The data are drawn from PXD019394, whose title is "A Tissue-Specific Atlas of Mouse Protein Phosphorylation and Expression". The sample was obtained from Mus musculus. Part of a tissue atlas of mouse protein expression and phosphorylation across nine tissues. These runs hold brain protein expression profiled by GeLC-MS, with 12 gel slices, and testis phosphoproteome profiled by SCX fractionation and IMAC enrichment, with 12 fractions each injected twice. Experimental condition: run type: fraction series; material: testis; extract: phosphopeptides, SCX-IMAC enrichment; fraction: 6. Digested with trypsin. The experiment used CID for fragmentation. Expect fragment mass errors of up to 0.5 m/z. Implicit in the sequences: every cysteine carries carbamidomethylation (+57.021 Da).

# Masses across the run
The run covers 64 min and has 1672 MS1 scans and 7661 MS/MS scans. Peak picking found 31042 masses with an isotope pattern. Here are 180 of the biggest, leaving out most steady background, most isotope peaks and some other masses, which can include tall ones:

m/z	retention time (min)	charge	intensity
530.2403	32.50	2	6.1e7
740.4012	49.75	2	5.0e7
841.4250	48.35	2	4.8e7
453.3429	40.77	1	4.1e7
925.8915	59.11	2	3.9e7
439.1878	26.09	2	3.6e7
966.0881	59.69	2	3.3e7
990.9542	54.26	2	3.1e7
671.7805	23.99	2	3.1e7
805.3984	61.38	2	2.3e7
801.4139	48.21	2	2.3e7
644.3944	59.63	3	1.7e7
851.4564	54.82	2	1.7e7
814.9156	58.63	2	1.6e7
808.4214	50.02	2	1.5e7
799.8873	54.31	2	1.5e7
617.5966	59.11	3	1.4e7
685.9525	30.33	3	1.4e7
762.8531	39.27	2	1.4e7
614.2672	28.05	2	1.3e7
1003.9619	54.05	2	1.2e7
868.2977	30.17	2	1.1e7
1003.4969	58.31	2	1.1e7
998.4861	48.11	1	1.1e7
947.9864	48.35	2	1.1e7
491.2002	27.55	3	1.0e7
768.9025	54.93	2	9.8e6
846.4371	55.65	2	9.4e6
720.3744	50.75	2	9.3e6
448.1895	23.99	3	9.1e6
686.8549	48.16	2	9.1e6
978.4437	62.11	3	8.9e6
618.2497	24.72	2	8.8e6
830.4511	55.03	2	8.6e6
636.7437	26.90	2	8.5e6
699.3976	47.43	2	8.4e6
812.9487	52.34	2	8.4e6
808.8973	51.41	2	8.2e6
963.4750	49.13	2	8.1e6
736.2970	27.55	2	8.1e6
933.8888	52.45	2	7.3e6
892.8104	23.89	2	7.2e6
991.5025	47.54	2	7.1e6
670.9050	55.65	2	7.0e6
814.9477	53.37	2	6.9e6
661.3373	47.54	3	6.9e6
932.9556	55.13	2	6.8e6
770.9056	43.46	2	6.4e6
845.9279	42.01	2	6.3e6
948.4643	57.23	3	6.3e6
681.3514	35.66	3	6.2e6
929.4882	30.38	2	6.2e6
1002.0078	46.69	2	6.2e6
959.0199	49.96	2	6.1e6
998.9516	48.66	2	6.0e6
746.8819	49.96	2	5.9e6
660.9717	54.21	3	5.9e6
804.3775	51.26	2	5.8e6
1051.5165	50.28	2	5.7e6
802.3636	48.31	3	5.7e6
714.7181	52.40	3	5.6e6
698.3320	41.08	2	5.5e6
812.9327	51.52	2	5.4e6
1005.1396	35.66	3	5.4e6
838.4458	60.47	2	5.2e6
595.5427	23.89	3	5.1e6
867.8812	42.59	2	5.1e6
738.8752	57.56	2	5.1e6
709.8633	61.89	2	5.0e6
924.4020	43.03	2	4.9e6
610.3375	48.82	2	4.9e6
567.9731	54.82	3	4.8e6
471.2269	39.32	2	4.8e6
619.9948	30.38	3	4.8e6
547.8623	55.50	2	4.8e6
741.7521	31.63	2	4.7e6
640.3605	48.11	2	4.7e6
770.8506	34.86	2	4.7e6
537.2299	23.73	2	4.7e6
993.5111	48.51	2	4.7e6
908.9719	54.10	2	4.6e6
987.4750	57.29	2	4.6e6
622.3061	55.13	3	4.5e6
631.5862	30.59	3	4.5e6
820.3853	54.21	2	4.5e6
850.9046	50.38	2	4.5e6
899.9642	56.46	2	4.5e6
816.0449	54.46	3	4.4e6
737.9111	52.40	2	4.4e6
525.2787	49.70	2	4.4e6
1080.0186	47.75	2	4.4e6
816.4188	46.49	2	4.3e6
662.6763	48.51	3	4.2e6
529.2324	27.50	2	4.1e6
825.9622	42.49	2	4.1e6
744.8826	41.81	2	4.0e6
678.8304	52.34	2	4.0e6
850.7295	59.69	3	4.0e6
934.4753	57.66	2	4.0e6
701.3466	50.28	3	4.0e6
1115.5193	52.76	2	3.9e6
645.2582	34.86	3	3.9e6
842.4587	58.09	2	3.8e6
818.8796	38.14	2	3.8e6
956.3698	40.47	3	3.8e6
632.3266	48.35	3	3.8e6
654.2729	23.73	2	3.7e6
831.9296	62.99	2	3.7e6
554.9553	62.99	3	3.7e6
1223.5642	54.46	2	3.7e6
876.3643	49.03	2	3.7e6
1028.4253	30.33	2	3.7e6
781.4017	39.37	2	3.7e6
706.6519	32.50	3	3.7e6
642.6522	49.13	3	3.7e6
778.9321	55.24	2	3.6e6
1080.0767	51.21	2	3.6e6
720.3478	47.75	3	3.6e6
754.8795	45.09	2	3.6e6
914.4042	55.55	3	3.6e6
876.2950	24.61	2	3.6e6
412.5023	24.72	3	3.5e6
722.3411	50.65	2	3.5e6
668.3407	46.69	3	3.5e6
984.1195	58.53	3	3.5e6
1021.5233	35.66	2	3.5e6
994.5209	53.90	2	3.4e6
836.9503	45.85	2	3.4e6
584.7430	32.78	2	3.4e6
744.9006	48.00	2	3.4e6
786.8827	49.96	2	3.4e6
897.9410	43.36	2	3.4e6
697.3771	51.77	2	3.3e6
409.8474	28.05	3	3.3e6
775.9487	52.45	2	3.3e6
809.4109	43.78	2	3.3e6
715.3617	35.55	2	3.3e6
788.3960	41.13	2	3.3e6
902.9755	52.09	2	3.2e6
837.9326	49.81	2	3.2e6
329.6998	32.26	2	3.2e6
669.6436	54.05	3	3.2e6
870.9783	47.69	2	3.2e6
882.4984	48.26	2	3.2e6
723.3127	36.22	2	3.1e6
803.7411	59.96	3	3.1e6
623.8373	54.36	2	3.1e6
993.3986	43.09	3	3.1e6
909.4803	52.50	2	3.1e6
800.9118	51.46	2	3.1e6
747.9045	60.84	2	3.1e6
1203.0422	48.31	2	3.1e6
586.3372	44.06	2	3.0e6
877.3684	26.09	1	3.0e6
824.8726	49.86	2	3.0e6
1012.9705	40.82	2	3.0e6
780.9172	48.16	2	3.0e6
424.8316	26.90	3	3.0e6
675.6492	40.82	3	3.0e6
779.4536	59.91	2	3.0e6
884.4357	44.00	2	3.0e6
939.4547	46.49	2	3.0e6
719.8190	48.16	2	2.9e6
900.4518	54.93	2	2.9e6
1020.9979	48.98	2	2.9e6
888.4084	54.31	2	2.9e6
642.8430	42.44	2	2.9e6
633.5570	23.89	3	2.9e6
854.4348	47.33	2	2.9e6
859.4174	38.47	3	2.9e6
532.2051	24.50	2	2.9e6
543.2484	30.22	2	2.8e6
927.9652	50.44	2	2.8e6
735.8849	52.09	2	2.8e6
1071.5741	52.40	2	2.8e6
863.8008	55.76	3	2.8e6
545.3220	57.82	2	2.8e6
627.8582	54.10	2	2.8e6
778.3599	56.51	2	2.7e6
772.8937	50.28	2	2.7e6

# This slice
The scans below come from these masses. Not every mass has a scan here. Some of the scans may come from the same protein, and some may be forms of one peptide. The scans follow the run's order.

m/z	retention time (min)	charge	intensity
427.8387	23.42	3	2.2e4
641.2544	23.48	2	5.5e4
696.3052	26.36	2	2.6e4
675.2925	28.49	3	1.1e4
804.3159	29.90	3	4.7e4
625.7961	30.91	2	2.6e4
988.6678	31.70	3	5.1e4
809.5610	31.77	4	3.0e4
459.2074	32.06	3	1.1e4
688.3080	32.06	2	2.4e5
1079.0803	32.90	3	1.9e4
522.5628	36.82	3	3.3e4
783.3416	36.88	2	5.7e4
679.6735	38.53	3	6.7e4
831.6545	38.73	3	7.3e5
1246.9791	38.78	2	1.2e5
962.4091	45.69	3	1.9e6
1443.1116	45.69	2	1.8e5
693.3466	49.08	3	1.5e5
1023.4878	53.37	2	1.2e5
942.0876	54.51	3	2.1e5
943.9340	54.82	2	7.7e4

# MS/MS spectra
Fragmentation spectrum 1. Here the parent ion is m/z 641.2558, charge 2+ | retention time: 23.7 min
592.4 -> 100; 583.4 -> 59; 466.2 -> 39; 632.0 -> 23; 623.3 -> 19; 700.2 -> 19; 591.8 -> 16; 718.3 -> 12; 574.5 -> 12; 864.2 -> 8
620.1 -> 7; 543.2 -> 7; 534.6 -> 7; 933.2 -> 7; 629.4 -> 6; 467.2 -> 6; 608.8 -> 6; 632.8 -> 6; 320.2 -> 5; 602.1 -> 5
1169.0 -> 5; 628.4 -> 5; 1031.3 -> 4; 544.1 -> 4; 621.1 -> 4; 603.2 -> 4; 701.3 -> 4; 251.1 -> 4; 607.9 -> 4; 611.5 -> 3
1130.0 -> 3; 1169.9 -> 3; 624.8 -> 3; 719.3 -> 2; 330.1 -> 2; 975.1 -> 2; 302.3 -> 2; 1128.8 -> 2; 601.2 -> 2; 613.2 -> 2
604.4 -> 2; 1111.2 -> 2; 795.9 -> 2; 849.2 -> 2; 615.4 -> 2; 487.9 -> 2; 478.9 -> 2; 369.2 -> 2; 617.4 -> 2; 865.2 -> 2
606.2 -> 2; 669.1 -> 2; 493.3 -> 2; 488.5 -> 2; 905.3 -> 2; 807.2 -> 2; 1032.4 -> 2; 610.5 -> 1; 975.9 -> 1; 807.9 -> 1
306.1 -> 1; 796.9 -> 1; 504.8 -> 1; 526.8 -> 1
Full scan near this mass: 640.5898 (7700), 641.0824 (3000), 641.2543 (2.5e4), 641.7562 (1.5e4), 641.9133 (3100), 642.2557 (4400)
Candidates, best first: {"HLS[Phospho]GSSS[Phospho]PPPR": 0.85, "HLS[Phospho]GSS[Phospho]SPPPR": 0.05}
Fragment matches for the leading candidate:
251.1 b(2)
320.2 b(3)-H3PO4
466.2 y(4)
592.4 p-H3PO4++
632.0 p-H2O++
718.3 b(7)-H3PO4
719.3 b(7)-H3PO4 M+1
864.2 y(8)
865.2 y(8) M+1
933.2 y(9)-H3PO4
1031.3 y(9)
1032.4 y(9) M+1

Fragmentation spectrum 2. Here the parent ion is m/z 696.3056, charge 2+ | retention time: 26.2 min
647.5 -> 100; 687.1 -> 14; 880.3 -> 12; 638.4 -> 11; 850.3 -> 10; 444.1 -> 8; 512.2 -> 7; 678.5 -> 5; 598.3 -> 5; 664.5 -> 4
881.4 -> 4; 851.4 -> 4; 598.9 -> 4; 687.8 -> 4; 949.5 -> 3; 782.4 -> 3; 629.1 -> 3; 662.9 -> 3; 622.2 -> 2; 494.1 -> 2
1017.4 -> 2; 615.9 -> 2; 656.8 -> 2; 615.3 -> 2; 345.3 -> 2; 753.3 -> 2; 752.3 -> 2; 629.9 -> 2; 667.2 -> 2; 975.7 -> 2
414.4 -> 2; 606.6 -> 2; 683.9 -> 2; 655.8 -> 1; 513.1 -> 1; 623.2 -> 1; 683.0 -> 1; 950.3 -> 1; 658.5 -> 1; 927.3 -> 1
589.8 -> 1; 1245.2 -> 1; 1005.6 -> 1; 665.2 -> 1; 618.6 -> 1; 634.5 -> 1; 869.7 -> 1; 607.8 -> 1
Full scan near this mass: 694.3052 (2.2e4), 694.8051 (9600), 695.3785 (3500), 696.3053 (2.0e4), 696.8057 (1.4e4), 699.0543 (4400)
Candidates, best first: {"KVM[Oxidation]S[Phospho]PLQS[Phospho]PTK": 0.95}
Fragment matches:
345.3 y(3)
444.1 b(4)-H3PO4
494.1 y(4)-H2O
512.2 y(4)
513.1 y(4) M+1
647.5 p-H3PO4++
687.1 p-H2O++
753.3 y(6)
782.4 b(7)-H3PO4
850.3 y(7)
851.4 y(7) M+1
880.3 b(7)
881.4 b(7) M+1
949.5 b(8)-H3PO4
950.3 b(8)-H3PO4 M+1
1017.4 y(8)

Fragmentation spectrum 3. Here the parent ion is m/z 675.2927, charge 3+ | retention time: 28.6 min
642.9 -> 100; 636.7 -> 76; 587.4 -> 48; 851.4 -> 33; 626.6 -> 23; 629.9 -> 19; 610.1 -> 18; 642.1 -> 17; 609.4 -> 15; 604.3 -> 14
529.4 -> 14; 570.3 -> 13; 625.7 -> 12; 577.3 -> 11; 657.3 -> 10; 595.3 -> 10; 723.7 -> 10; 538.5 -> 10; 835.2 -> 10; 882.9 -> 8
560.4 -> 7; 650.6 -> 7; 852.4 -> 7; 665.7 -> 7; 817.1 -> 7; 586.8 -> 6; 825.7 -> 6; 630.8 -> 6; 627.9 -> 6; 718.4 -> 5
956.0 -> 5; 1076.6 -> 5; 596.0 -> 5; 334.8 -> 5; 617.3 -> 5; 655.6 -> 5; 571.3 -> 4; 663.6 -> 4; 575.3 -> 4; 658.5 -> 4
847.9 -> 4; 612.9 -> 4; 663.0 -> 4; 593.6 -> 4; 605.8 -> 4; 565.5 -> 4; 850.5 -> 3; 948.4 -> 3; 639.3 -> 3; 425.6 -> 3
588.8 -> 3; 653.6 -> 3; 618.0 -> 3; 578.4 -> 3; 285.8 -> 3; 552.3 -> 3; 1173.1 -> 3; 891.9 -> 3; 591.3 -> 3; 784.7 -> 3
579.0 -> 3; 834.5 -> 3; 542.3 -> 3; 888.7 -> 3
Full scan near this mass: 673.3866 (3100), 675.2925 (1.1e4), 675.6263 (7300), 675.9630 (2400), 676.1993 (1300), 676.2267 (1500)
Candidates, best first: {"LEQHSQQPQLS[Phospho]PATS[Phospho]GR": 0.75, "LEQHSQQPQLS[Phospho]PAT[Phospho]SGR": 0.25}
Fragment matches for the leading candidate:
285.8 y(6)-H3PO4++
570.3 y(6)-H3PO4
577.3 b(5)-H2O
578.4 b(5)-H2O M+1
587.4 y(10)++
595.3 b(5) or b(10)++
629.9 b(11)-H3PO4++
642.9 p-H3PO4+++
835.2 y(7)
847.9 b(15)-H3PO4++
851.4 b(7)
852.4 b(7) M+1
956.0 y(16)++

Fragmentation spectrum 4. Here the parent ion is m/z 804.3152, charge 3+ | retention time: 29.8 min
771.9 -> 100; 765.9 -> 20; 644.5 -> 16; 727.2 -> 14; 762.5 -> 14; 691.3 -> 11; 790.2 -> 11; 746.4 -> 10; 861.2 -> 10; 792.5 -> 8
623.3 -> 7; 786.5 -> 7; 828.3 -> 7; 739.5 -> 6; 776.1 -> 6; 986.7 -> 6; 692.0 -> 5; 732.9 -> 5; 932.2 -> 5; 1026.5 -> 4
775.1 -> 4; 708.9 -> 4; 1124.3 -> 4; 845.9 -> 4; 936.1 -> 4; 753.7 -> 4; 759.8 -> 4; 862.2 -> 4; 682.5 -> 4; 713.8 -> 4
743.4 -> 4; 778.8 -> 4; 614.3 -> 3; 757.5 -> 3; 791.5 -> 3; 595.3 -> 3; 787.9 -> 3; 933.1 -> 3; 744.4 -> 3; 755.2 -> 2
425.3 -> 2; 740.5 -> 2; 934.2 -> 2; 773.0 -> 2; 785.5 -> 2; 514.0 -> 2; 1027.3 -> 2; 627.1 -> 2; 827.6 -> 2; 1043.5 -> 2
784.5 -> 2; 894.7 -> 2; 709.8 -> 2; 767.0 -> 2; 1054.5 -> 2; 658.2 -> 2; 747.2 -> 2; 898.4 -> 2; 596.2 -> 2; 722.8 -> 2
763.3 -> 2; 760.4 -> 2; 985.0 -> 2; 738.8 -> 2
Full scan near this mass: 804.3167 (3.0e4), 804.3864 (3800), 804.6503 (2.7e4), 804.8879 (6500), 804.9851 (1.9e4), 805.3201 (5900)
Candidates, best first: {"SSPKEEVAS[Phospho]EPEEAAS[Phospho]PTT[Phospho]PK": 0.75, "SSPKEEVAS[Phospho]EPEEAAS[Phospho]PT[Phospho]TPK": 0.10, "SS[Phospho]PKEEVASEPEEAAS[Phospho]PTT[Phospho]PK": 0.05}
Fragment matches for the leading candidate:
623.3 y(5)
644.5 y(11)++
658.2 b(6)
691.3 b(13)-H3PO4++
727.2 b(14)-H3PO4++
746.4 y(19)+++
762.5 b(15)-H3PO4++
771.9 p-H3PO4+++
790.2 y(6)
845.9 b(16)-H3PO4++
861.2 y(7)
862.2 y(7) M+1
932.2 y(8)
933.1 y(8) M+1
1124.3 b(10)

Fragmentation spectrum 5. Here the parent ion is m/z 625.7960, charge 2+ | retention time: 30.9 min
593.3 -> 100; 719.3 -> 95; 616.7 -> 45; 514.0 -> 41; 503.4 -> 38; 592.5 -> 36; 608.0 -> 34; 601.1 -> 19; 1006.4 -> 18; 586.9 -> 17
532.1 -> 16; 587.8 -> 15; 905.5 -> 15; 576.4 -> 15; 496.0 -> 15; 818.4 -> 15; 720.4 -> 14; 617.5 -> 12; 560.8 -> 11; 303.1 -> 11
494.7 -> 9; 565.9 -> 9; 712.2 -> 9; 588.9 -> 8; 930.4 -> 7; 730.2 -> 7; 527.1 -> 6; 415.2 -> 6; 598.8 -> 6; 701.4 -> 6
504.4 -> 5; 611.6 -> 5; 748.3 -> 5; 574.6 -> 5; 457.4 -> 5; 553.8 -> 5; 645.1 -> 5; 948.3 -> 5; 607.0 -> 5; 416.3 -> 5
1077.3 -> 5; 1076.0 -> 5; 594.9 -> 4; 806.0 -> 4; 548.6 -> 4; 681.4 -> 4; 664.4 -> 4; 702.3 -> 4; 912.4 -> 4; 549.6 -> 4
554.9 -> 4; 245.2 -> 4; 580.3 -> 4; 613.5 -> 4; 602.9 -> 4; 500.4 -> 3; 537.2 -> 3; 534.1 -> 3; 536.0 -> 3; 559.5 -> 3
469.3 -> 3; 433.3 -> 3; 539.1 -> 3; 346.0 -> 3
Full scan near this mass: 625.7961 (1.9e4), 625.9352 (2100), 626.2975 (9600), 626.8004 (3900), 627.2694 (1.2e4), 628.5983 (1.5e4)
Candidates, best first: {"DETSVSESLQR": 0.99}
Fragment matches:
245.2 b(2)
303.1 y(2)
346.0 b(3)
415.2 b(4)-H2O
433.3 b(4)
494.7 y(9)-H2O++
503.4 y(4)
504.4 y(4) M+1
514.0 b(5)-H2O
532.1 b(5)
601.1 b(6)-H2O
616.7 p-H2O++
701.4 y(6)-H2O
719.3 y(6)
720.4 y(6) M+1
730.2 b(7)-H2O
748.3 b(7)
818.4 y(7)
905.5 y(8)
930.4 b(9)-H2O
948.3 b(9)
1006.4 y(9)

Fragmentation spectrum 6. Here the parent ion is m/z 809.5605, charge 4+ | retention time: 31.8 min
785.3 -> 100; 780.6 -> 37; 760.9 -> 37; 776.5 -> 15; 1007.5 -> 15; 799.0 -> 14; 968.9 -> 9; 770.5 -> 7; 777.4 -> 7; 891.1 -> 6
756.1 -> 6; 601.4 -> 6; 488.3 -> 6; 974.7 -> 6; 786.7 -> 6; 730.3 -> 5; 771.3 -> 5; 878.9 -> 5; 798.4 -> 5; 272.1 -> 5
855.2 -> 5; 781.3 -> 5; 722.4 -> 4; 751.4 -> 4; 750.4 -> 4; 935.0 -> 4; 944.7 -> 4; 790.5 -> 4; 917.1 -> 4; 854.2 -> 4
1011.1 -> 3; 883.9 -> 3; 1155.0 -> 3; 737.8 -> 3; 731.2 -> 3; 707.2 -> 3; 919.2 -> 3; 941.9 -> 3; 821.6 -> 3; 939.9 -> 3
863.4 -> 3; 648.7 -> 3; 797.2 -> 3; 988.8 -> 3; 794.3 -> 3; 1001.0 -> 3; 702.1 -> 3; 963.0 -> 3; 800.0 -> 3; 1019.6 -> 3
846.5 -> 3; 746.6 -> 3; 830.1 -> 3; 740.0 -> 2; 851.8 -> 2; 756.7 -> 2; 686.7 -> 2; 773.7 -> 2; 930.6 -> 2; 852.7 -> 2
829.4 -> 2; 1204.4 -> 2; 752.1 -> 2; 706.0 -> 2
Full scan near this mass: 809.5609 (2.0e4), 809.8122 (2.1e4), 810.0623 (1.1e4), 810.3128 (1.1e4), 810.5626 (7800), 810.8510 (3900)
Candidates, best first: {"TDDS[Phospho]QEKTDDS[Phospho]QETQDS[Phospho]QKVELSEPR": 0.35, "T[Phospho]DDSQEKTDDS[Phospho]QETQDS[Phospho]QKVELSEPR": 0.15, "TDDS[Phospho]QEKT[Phospho]DDSQETQDS[Phospho]QKVELSEPR": 0.05, "TDDS[Phospho]QEKTDDS[Phospho]QET[Phospho]QDSQKVELSEPR": 0.05, "something unlisted": 0.40}
Fragment matches for the leading candidate:
272.1 y(2)
488.3 y(4)
601.4 y(5)
730.3 y(6)
731.2 y(6) M+1
756.1 b(6)
785.3 p-H3PO4++++
799.0 y(13)++
829.4 y(7)
863.4 y(14)++
968.9 y(23)+++
1007.5 y(24)+++
1011.1 y(16)++
1019.6 y(17)-H3PO4++
1155.0 b(19)-H3PO4++

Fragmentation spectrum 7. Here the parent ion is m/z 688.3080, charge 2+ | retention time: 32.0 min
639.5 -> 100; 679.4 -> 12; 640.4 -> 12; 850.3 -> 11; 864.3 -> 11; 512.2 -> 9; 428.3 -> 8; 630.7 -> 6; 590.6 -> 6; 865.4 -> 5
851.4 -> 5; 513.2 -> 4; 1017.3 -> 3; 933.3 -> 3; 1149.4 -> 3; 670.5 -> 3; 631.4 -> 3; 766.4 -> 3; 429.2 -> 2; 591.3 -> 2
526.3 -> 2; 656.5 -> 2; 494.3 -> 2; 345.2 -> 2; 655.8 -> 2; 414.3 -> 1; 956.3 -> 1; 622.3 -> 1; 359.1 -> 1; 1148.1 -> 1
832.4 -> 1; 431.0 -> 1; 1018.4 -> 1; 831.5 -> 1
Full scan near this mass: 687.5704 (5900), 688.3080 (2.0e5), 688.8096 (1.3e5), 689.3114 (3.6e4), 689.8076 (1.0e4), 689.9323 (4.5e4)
Compared with scan 2, this peptide measures about 16.00 Da lighter. Shared peaks include that scan's y(3), y(4), y(7) and y(8). Shifted by that mass: that scan's b(7) to 864.3.
Candidates, best first: {"KVMS[Phospho]PLQS[Phospho]PTK": 0.98}
Fragment matches:
345.2 y(3)
414.3 y(4)-H3PO4
428.3 b(4)-H3PO4
429.2 b(4)-H3PO4 M+1
512.2 y(4)
513.2 y(4) M+1
639.5 p-H3PO4++
679.4 p-H2O++
766.4 b(7)-H3PO4
850.3 y(7)
851.4 y(7) M+1
864.3 b(7)
865.4 b(7) M+1
933.3 b(8)-H3PO4
1017.3 y(8)
1018.4 y(8) M+1
1149.4 y(10)-H3PO4

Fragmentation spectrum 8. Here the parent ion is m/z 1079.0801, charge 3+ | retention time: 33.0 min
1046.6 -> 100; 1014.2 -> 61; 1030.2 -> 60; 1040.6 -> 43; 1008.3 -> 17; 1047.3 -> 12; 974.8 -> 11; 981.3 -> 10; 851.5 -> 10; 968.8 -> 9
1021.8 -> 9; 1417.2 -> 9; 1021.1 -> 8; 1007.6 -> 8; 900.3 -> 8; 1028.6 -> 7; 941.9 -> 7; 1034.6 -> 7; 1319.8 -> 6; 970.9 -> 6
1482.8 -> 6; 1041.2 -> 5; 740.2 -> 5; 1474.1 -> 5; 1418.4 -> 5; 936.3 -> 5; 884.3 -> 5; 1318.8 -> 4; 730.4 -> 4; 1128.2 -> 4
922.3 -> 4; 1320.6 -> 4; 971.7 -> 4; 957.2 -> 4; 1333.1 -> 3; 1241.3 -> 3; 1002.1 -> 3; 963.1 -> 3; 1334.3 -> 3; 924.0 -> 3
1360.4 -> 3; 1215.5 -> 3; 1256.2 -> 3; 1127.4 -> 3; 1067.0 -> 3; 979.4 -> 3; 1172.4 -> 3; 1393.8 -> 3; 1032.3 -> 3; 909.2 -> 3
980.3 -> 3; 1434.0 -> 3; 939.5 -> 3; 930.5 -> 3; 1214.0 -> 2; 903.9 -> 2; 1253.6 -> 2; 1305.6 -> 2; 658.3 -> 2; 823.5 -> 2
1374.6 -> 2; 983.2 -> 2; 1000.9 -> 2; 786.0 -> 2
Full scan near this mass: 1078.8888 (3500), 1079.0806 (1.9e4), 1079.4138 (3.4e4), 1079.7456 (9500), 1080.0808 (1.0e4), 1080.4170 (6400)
Candidates, best first: {"TDDS[Phospho]QEKT[Phospho]DDS[Phospho]QETQDSQKVELSEPR": 0.40, "T[Phospho]DDSQEKT[Phospho]DDS[Phospho]QETQDSQKVELSEPR": 0.25, "TDDS[Phospho]QEKT[Phospho]DDSQET[Phospho]QDSQKVELSEPR": 0.10, "T[Phospho]DDSQEKT[Phospho]DDSQET[Phospho]QDSQKVELSEPR": 0.05, "something unlisted": 0.20}
Fragment matches for the leading candidate:
658.3 b(6)-H3PO4
730.4 y(6)
823.5 y(14)++
884.3 b(7)
939.5 y(8)-H2O
968.8 y(23)+++
970.9 y(16)++
974.8 b(15)++
1021.1 b(25)+++
1028.6 y(17)++
1046.6 p-H3PO4+++
1047.3 b(8)-H2O
1253.6 b(20)++
1256.2 y(21)-H3PO4++
1374.6 b(22)++

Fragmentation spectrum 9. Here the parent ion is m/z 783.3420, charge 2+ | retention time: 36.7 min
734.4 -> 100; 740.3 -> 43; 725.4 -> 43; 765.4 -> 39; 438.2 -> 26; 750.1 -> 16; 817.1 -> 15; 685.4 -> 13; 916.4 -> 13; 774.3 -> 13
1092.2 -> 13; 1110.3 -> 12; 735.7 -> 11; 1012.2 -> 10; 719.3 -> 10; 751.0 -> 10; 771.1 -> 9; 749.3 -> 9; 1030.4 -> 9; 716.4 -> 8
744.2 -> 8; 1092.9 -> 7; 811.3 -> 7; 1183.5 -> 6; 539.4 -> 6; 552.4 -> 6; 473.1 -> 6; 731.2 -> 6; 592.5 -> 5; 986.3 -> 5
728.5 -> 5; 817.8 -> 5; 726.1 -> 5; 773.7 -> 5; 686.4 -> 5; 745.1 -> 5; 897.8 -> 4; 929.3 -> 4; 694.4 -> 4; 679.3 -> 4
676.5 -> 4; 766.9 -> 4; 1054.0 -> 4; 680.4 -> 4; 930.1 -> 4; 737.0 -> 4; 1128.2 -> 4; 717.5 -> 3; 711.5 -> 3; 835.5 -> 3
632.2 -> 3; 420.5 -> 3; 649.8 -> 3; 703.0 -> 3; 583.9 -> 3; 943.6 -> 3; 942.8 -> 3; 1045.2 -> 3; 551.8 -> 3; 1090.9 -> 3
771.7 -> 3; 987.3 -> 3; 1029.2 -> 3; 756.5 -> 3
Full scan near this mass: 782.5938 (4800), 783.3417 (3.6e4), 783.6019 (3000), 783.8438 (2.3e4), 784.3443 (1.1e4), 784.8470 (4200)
Candidates, best first: {"GSAS[Phospho]PGLS[Phospho]PLTPGHK": 0.70, "GS[Phospho]ASPGLS[Phospho]PLTPGHK": 0.25}
Fragment matches for the leading candidate:
438.2 y(4)
539.4 y(5)
632.2 b(7)-H2O
719.3 b(8)-H3PO4
734.4 p-H3PO4++
749.3 y(7)
774.3 p-H2O++
817.1 b(8)
916.4 y(8)
929.3 b(10)-H3PO4
1030.4 b(11)-H3PO4
1110.3 b(11)-H2O
1183.5 y(11)

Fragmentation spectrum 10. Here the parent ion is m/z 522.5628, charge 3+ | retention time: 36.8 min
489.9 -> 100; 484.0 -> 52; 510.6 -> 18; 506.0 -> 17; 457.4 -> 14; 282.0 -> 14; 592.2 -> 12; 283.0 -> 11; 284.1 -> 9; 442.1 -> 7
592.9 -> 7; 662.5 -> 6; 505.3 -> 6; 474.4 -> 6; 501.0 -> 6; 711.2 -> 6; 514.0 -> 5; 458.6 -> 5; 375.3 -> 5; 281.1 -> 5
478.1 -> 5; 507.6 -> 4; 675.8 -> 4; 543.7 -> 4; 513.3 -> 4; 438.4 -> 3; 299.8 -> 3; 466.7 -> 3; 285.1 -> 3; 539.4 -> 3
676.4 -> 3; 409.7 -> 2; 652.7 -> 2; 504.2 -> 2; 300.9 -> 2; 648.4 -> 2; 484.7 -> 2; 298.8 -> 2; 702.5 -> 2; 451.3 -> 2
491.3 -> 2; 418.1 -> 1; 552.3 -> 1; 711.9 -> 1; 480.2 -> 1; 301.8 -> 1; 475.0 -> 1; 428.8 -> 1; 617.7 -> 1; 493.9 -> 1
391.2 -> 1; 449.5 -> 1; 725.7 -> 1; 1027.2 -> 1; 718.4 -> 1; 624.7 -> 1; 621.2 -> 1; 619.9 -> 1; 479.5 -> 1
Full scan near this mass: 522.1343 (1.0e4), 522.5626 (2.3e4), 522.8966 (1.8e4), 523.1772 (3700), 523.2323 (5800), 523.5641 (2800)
Candidates, best first: {"GSAS[Phospho]PGLS[Phospho]PLTPGHK": 0.98}
Fragment matches:
375.3 y(7)++
438.4 y(4)
457.4 b(9)++
489.9 p-H3PO4+++
505.3 b(10)-H2O++
539.4 y(5)
552.3 b(7)-H3PO4
592.2 y(11)++
662.5 y(13)-H3PO4++
675.8 y(12)++

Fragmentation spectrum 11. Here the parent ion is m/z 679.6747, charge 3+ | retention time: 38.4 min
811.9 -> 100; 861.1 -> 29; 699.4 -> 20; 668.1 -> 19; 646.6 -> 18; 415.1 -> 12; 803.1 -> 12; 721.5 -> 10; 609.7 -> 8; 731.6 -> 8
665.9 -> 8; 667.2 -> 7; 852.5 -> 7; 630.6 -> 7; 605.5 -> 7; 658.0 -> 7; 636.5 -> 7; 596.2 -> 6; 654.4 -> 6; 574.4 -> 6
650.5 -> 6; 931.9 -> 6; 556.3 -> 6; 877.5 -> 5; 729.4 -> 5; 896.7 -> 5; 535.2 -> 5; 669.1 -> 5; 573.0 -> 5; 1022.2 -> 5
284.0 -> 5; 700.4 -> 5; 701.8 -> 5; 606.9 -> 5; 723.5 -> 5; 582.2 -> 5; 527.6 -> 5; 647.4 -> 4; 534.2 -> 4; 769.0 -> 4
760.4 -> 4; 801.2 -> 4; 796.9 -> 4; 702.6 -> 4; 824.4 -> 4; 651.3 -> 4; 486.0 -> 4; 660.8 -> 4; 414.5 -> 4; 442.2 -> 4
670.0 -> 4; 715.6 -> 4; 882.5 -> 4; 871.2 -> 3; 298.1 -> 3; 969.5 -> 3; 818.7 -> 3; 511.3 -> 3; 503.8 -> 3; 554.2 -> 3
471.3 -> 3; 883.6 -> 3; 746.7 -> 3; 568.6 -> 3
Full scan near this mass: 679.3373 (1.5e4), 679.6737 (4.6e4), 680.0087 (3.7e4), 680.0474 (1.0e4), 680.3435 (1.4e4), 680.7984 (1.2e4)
Candidates, best first: {"ALVMPPNSQTDPTEPVGGAR": 0.90}
Fragment matches:
415.1 b(4)
556.3 y(6)
668.1 b(13)-H2O++ or y(7)-NH3
803.1 y(16)-H2O++
811.9 y(16)++

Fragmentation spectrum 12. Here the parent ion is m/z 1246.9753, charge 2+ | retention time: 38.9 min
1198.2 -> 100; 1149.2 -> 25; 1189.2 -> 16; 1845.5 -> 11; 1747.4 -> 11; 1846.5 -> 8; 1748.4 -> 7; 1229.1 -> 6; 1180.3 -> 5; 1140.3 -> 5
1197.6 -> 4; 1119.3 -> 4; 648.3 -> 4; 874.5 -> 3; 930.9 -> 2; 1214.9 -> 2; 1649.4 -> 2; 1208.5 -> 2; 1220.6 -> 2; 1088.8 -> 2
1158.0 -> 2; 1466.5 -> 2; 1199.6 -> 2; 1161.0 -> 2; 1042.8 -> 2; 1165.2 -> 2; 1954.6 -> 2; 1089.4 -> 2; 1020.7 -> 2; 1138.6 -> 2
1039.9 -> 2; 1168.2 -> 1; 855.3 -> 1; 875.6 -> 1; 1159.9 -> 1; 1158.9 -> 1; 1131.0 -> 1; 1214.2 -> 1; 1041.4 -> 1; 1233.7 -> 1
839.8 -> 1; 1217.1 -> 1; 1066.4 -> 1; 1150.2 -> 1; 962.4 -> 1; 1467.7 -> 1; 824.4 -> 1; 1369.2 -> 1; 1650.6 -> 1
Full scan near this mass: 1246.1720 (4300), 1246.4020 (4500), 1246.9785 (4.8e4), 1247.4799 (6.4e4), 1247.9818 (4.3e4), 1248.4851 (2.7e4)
Candidates, best first: {"ASSAAFLPS[Phospho]DS[Phospho]EEGEEERPSHT": 0.85, "ASSAAFLPS[Phospho]DSEEGEEERPS[Phospho]HT": 0.10}
Fragment matches for the leading candidate:
648.3 b(7)
930.9 y(16)-H3PO4++
1088.8 y(18)++
1198.2 p-H3PO4++
1650.6 y(14)-H3PO4
1747.4 y(15)-H3PO4
1845.5 y(15)
1846.5 y(15) M+1
1954.6 b(18)-H3PO4

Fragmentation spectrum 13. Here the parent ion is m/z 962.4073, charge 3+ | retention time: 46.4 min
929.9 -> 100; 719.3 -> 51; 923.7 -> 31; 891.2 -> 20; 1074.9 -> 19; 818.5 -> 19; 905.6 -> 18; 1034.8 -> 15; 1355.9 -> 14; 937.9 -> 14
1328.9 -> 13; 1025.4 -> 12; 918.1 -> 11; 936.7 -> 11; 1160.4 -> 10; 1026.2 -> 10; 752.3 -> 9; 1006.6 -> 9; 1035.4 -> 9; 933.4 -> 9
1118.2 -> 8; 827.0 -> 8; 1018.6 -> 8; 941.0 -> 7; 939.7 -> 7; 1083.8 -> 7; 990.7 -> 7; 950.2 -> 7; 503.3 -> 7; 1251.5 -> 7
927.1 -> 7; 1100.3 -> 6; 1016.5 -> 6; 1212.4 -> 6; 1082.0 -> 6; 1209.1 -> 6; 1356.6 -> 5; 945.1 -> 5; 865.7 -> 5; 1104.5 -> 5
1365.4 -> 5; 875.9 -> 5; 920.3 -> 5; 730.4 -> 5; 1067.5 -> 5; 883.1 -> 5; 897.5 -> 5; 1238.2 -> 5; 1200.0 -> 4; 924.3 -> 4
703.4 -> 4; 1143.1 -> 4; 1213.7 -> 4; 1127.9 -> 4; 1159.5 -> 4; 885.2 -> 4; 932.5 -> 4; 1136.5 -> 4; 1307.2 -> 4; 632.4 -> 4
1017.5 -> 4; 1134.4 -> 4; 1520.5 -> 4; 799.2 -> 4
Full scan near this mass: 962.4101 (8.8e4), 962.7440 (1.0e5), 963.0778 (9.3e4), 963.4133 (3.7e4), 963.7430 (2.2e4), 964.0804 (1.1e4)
Relative to scan 5, the neutral mass is about 1634.62 Da heavier. The peaks in common include scan 5's y(4), y(6), y(8) and y(9).
Candidates, best first: {"VLQKPSVFGS[Phospho]DS[Phospho]DDDETSVSESLQR": 0.85, "VLQKPS[Phospho]VFGS[Phospho]DSDDDETSVSESLQR": 0.05}
Fragment matches for the leading candidate:
503.3 y(4)
632.4 y(5)
703.4 b(12)++
719.3 y(6)
818.5 y(7) or b(14)++
827.0 b(15)-H3PO4++
875.9 b(15)++
891.2 b(16)-H3PO4++
905.6 y(8)
923.7 y(24)-H2O+++
929.9 p-H3PO4+++
945.1 y(17)-H3PO4++
1006.6 y(9)
1018.6 y(18)-H3PO4++
1034.8 b(18)++
1067.5 y(18)++
1074.9 b(19)-H2O++
1143.1 b(21)-H3PO4++
1160.4 y(20)++ or y(21)-H3PO4++
1209.1 y(21)++
1307.2 b(24)-H3PO4++
1355.9 b(24)++
1520.5 b(13)

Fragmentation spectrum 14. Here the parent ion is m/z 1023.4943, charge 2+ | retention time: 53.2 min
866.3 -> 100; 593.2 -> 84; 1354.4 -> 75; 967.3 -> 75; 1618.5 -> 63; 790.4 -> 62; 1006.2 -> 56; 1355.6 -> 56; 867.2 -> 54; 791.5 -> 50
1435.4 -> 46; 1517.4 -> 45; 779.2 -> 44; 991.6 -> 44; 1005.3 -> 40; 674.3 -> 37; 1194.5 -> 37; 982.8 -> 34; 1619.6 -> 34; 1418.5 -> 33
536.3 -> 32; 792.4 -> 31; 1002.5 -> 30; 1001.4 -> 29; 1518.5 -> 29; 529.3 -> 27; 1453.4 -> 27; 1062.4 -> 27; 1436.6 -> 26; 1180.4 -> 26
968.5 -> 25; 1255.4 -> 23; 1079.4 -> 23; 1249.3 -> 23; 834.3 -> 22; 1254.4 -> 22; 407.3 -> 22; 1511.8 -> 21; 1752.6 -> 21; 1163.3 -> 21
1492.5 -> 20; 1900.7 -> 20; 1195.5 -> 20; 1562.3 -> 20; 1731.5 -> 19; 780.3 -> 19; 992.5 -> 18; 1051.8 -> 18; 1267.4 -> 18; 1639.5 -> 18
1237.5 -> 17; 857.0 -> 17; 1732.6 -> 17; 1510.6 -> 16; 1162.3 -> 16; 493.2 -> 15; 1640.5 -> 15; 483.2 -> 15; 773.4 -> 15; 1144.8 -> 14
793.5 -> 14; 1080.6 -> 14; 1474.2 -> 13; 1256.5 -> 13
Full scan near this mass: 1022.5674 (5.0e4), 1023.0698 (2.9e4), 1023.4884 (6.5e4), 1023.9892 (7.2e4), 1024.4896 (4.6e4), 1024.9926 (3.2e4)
Candidates, best first: {"TGGVLTYCNLTSWGELM[Oxidation]K": 0.90}
Fragment matches:
407.3 y(3)
529.3 b(6)
536.3 y(4)
593.2 y(5)
674.3 b(7)-H2O
779.2 y(6)
780.3 y(6) M+1
834.3 b(8)-H2O
866.3 y(7)
867.2 y(7) M+1
967.3 y(8)
968.5 y(8) M+1
1062.4 b(10)-NH3
1079.4 b(10)
1180.4 b(11)
1194.5 y(10)
1195.5 y(10) M+1
1267.4 b(12)
1354.4 y(11)
1355.6 y(11) M+1
1436.6 b(13)-NH3
1510.6 b(14)
1517.4 y(12)
1518.5 y(12) M+1
1618.5 y(13)
1619.6 y(13) M+1
1639.5 b(15)
1640.5 b(15) M+1
1752.6 b(16)

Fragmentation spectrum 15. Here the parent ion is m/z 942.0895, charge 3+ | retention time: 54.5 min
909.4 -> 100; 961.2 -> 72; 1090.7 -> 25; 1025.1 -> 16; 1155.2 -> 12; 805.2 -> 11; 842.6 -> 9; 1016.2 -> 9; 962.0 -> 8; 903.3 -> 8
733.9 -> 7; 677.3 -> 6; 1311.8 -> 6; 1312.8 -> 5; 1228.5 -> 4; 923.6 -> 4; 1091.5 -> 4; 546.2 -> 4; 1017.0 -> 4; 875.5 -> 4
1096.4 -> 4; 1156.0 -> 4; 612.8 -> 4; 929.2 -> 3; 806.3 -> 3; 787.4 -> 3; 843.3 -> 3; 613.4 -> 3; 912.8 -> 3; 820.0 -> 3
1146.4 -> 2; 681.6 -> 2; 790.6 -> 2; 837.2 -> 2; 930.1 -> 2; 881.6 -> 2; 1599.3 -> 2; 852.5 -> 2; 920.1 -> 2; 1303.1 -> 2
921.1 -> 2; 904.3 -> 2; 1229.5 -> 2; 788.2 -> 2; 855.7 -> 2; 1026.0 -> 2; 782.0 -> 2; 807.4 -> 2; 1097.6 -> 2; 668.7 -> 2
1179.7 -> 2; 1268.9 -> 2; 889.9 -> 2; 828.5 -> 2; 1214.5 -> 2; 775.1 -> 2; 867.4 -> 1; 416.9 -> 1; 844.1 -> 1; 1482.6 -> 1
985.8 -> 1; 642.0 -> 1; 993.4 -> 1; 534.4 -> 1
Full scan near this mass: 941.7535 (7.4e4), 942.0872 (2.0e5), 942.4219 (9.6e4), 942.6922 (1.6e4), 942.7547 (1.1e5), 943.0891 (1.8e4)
Candidates, best first: {"SLS[Phospho]FEMQPDELLEKPM[Oxidation]SPMQYAR isolated at M+1": 0.45, "S[Phospho]LSFEMQPDELLEKPM[Oxidation]SPMQYAR isolated at M+1": 0.25, "SLS[Phospho]FEMQPDELLEKP[Oxidation]MSPMQYAR isolated at M+1": 0.20}
Fragment matches for the leading candidate:
546.2 b(5)-H3PO4
612.8 y(10)++
733.9 y(12)++
790.6 y(13)++
805.2 b(7)-H3PO4
806.3 b(7)-H3PO4 M+1
842.6 y(21)-H3PO4+++
903.3 b(7)
904.3 b(7) M+1
909.4 p-H3PO4+++
961.2 y(16)++
1016.2 y(17)-H2O++
1025.1 y(17)++
1090.7 y(18)++
1096.4 y(9)
1097.6 y(9) M+1
1155.2 y(19)++
1228.5 y(20)++

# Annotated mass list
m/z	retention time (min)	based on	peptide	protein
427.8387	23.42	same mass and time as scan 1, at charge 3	HLS[Phospho]GSSS[Phospho]PPPR (site uncertain)	Plekha7
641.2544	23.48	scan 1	HLS[Phospho]GSSS[Phospho]PPPR (site uncertain)	Plekha7
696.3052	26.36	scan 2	KVM[Oxidation]S[Phospho]PLQS[Phospho]PTK	Plekha7
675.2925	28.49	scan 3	LEQHSQQPQLS[Phospho]PATS[Phospho]GR (site uncertain)	Tor1aip1
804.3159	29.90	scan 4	SSPKEEVAS[Phospho]EPEEAAS[Phospho]PTT[Phospho]PK (site uncertain)	Nop56
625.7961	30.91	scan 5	DETSVSESLQR	Nsrp1
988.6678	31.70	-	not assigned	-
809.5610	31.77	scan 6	TDDS[Phospho]QEKTDDS[Phospho]QETQDS[Phospho]QKVELSEPR (only a guess)	Mcm3, if the peptide is right
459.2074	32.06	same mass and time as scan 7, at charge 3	KVMS[Phospho]PLQS[Phospho]PTK	Plekha7
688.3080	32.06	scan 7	KVMS[Phospho]PLQS[Phospho]PTK	Plekha7
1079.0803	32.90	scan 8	TDDS[Phospho]QEKT[Phospho]DDS[Phospho]QETQDSQKVELSEPR (site uncertain)	Mcm3
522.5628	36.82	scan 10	GSAS[Phospho]PGLS[Phospho]PLTPGHK	Rif1
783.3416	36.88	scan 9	GSAS[Phospho]PGLS[Phospho]PLTPGHK (site uncertain)	Rif1
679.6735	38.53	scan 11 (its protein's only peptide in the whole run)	ALVMPPNSQTDPTEPVGGAR	Peg10 (rests on one peptide)
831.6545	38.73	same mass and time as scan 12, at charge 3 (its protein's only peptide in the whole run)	ASSAAFLPS[Phospho]DS[Phospho]EEGEEERPSHT (site uncertain)	M1ap (rests on one peptide)
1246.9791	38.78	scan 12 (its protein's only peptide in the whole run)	ASSAAFLPS[Phospho]DS[Phospho]EEGEEERPSHT (site uncertain)	M1ap (rests on one peptide)
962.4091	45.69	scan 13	VLQKPSVFGS[Phospho]DS[Phospho]DDDETSVSESLQR (site uncertain)	Nsrp1
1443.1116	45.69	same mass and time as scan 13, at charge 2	VLQKPSVFGS[Phospho]DS[Phospho]DDDETSVSESLQR (site uncertain)	Nsrp1
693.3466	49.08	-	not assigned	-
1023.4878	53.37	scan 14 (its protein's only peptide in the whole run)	TGGVLTYCNLTSWGELM[Oxidation]K	Gamt (rests on one peptide)
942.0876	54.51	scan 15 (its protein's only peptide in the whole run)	SLS[Phospho]FEMQPDELLEKPM[Oxidation]SPMQYAR isolated at M+1 (site uncertain)	Ivns1abp (rests on one peptide)
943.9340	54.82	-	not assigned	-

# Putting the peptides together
- Scans 1, 2 and 7: 2 peptides of Pleckstrin homology domain-containing family A member 7 (Plekha7, Q3UIL6). These scans cover residues 476-486 and 897-907 of its 1118 residues.
- Scans 5 and 13: 2 peptides of Nuclear speckle splicing regulatory protein 1 (Nsrp1, Q5NCR9). These scans cover residues 22-46 of its 542 residues.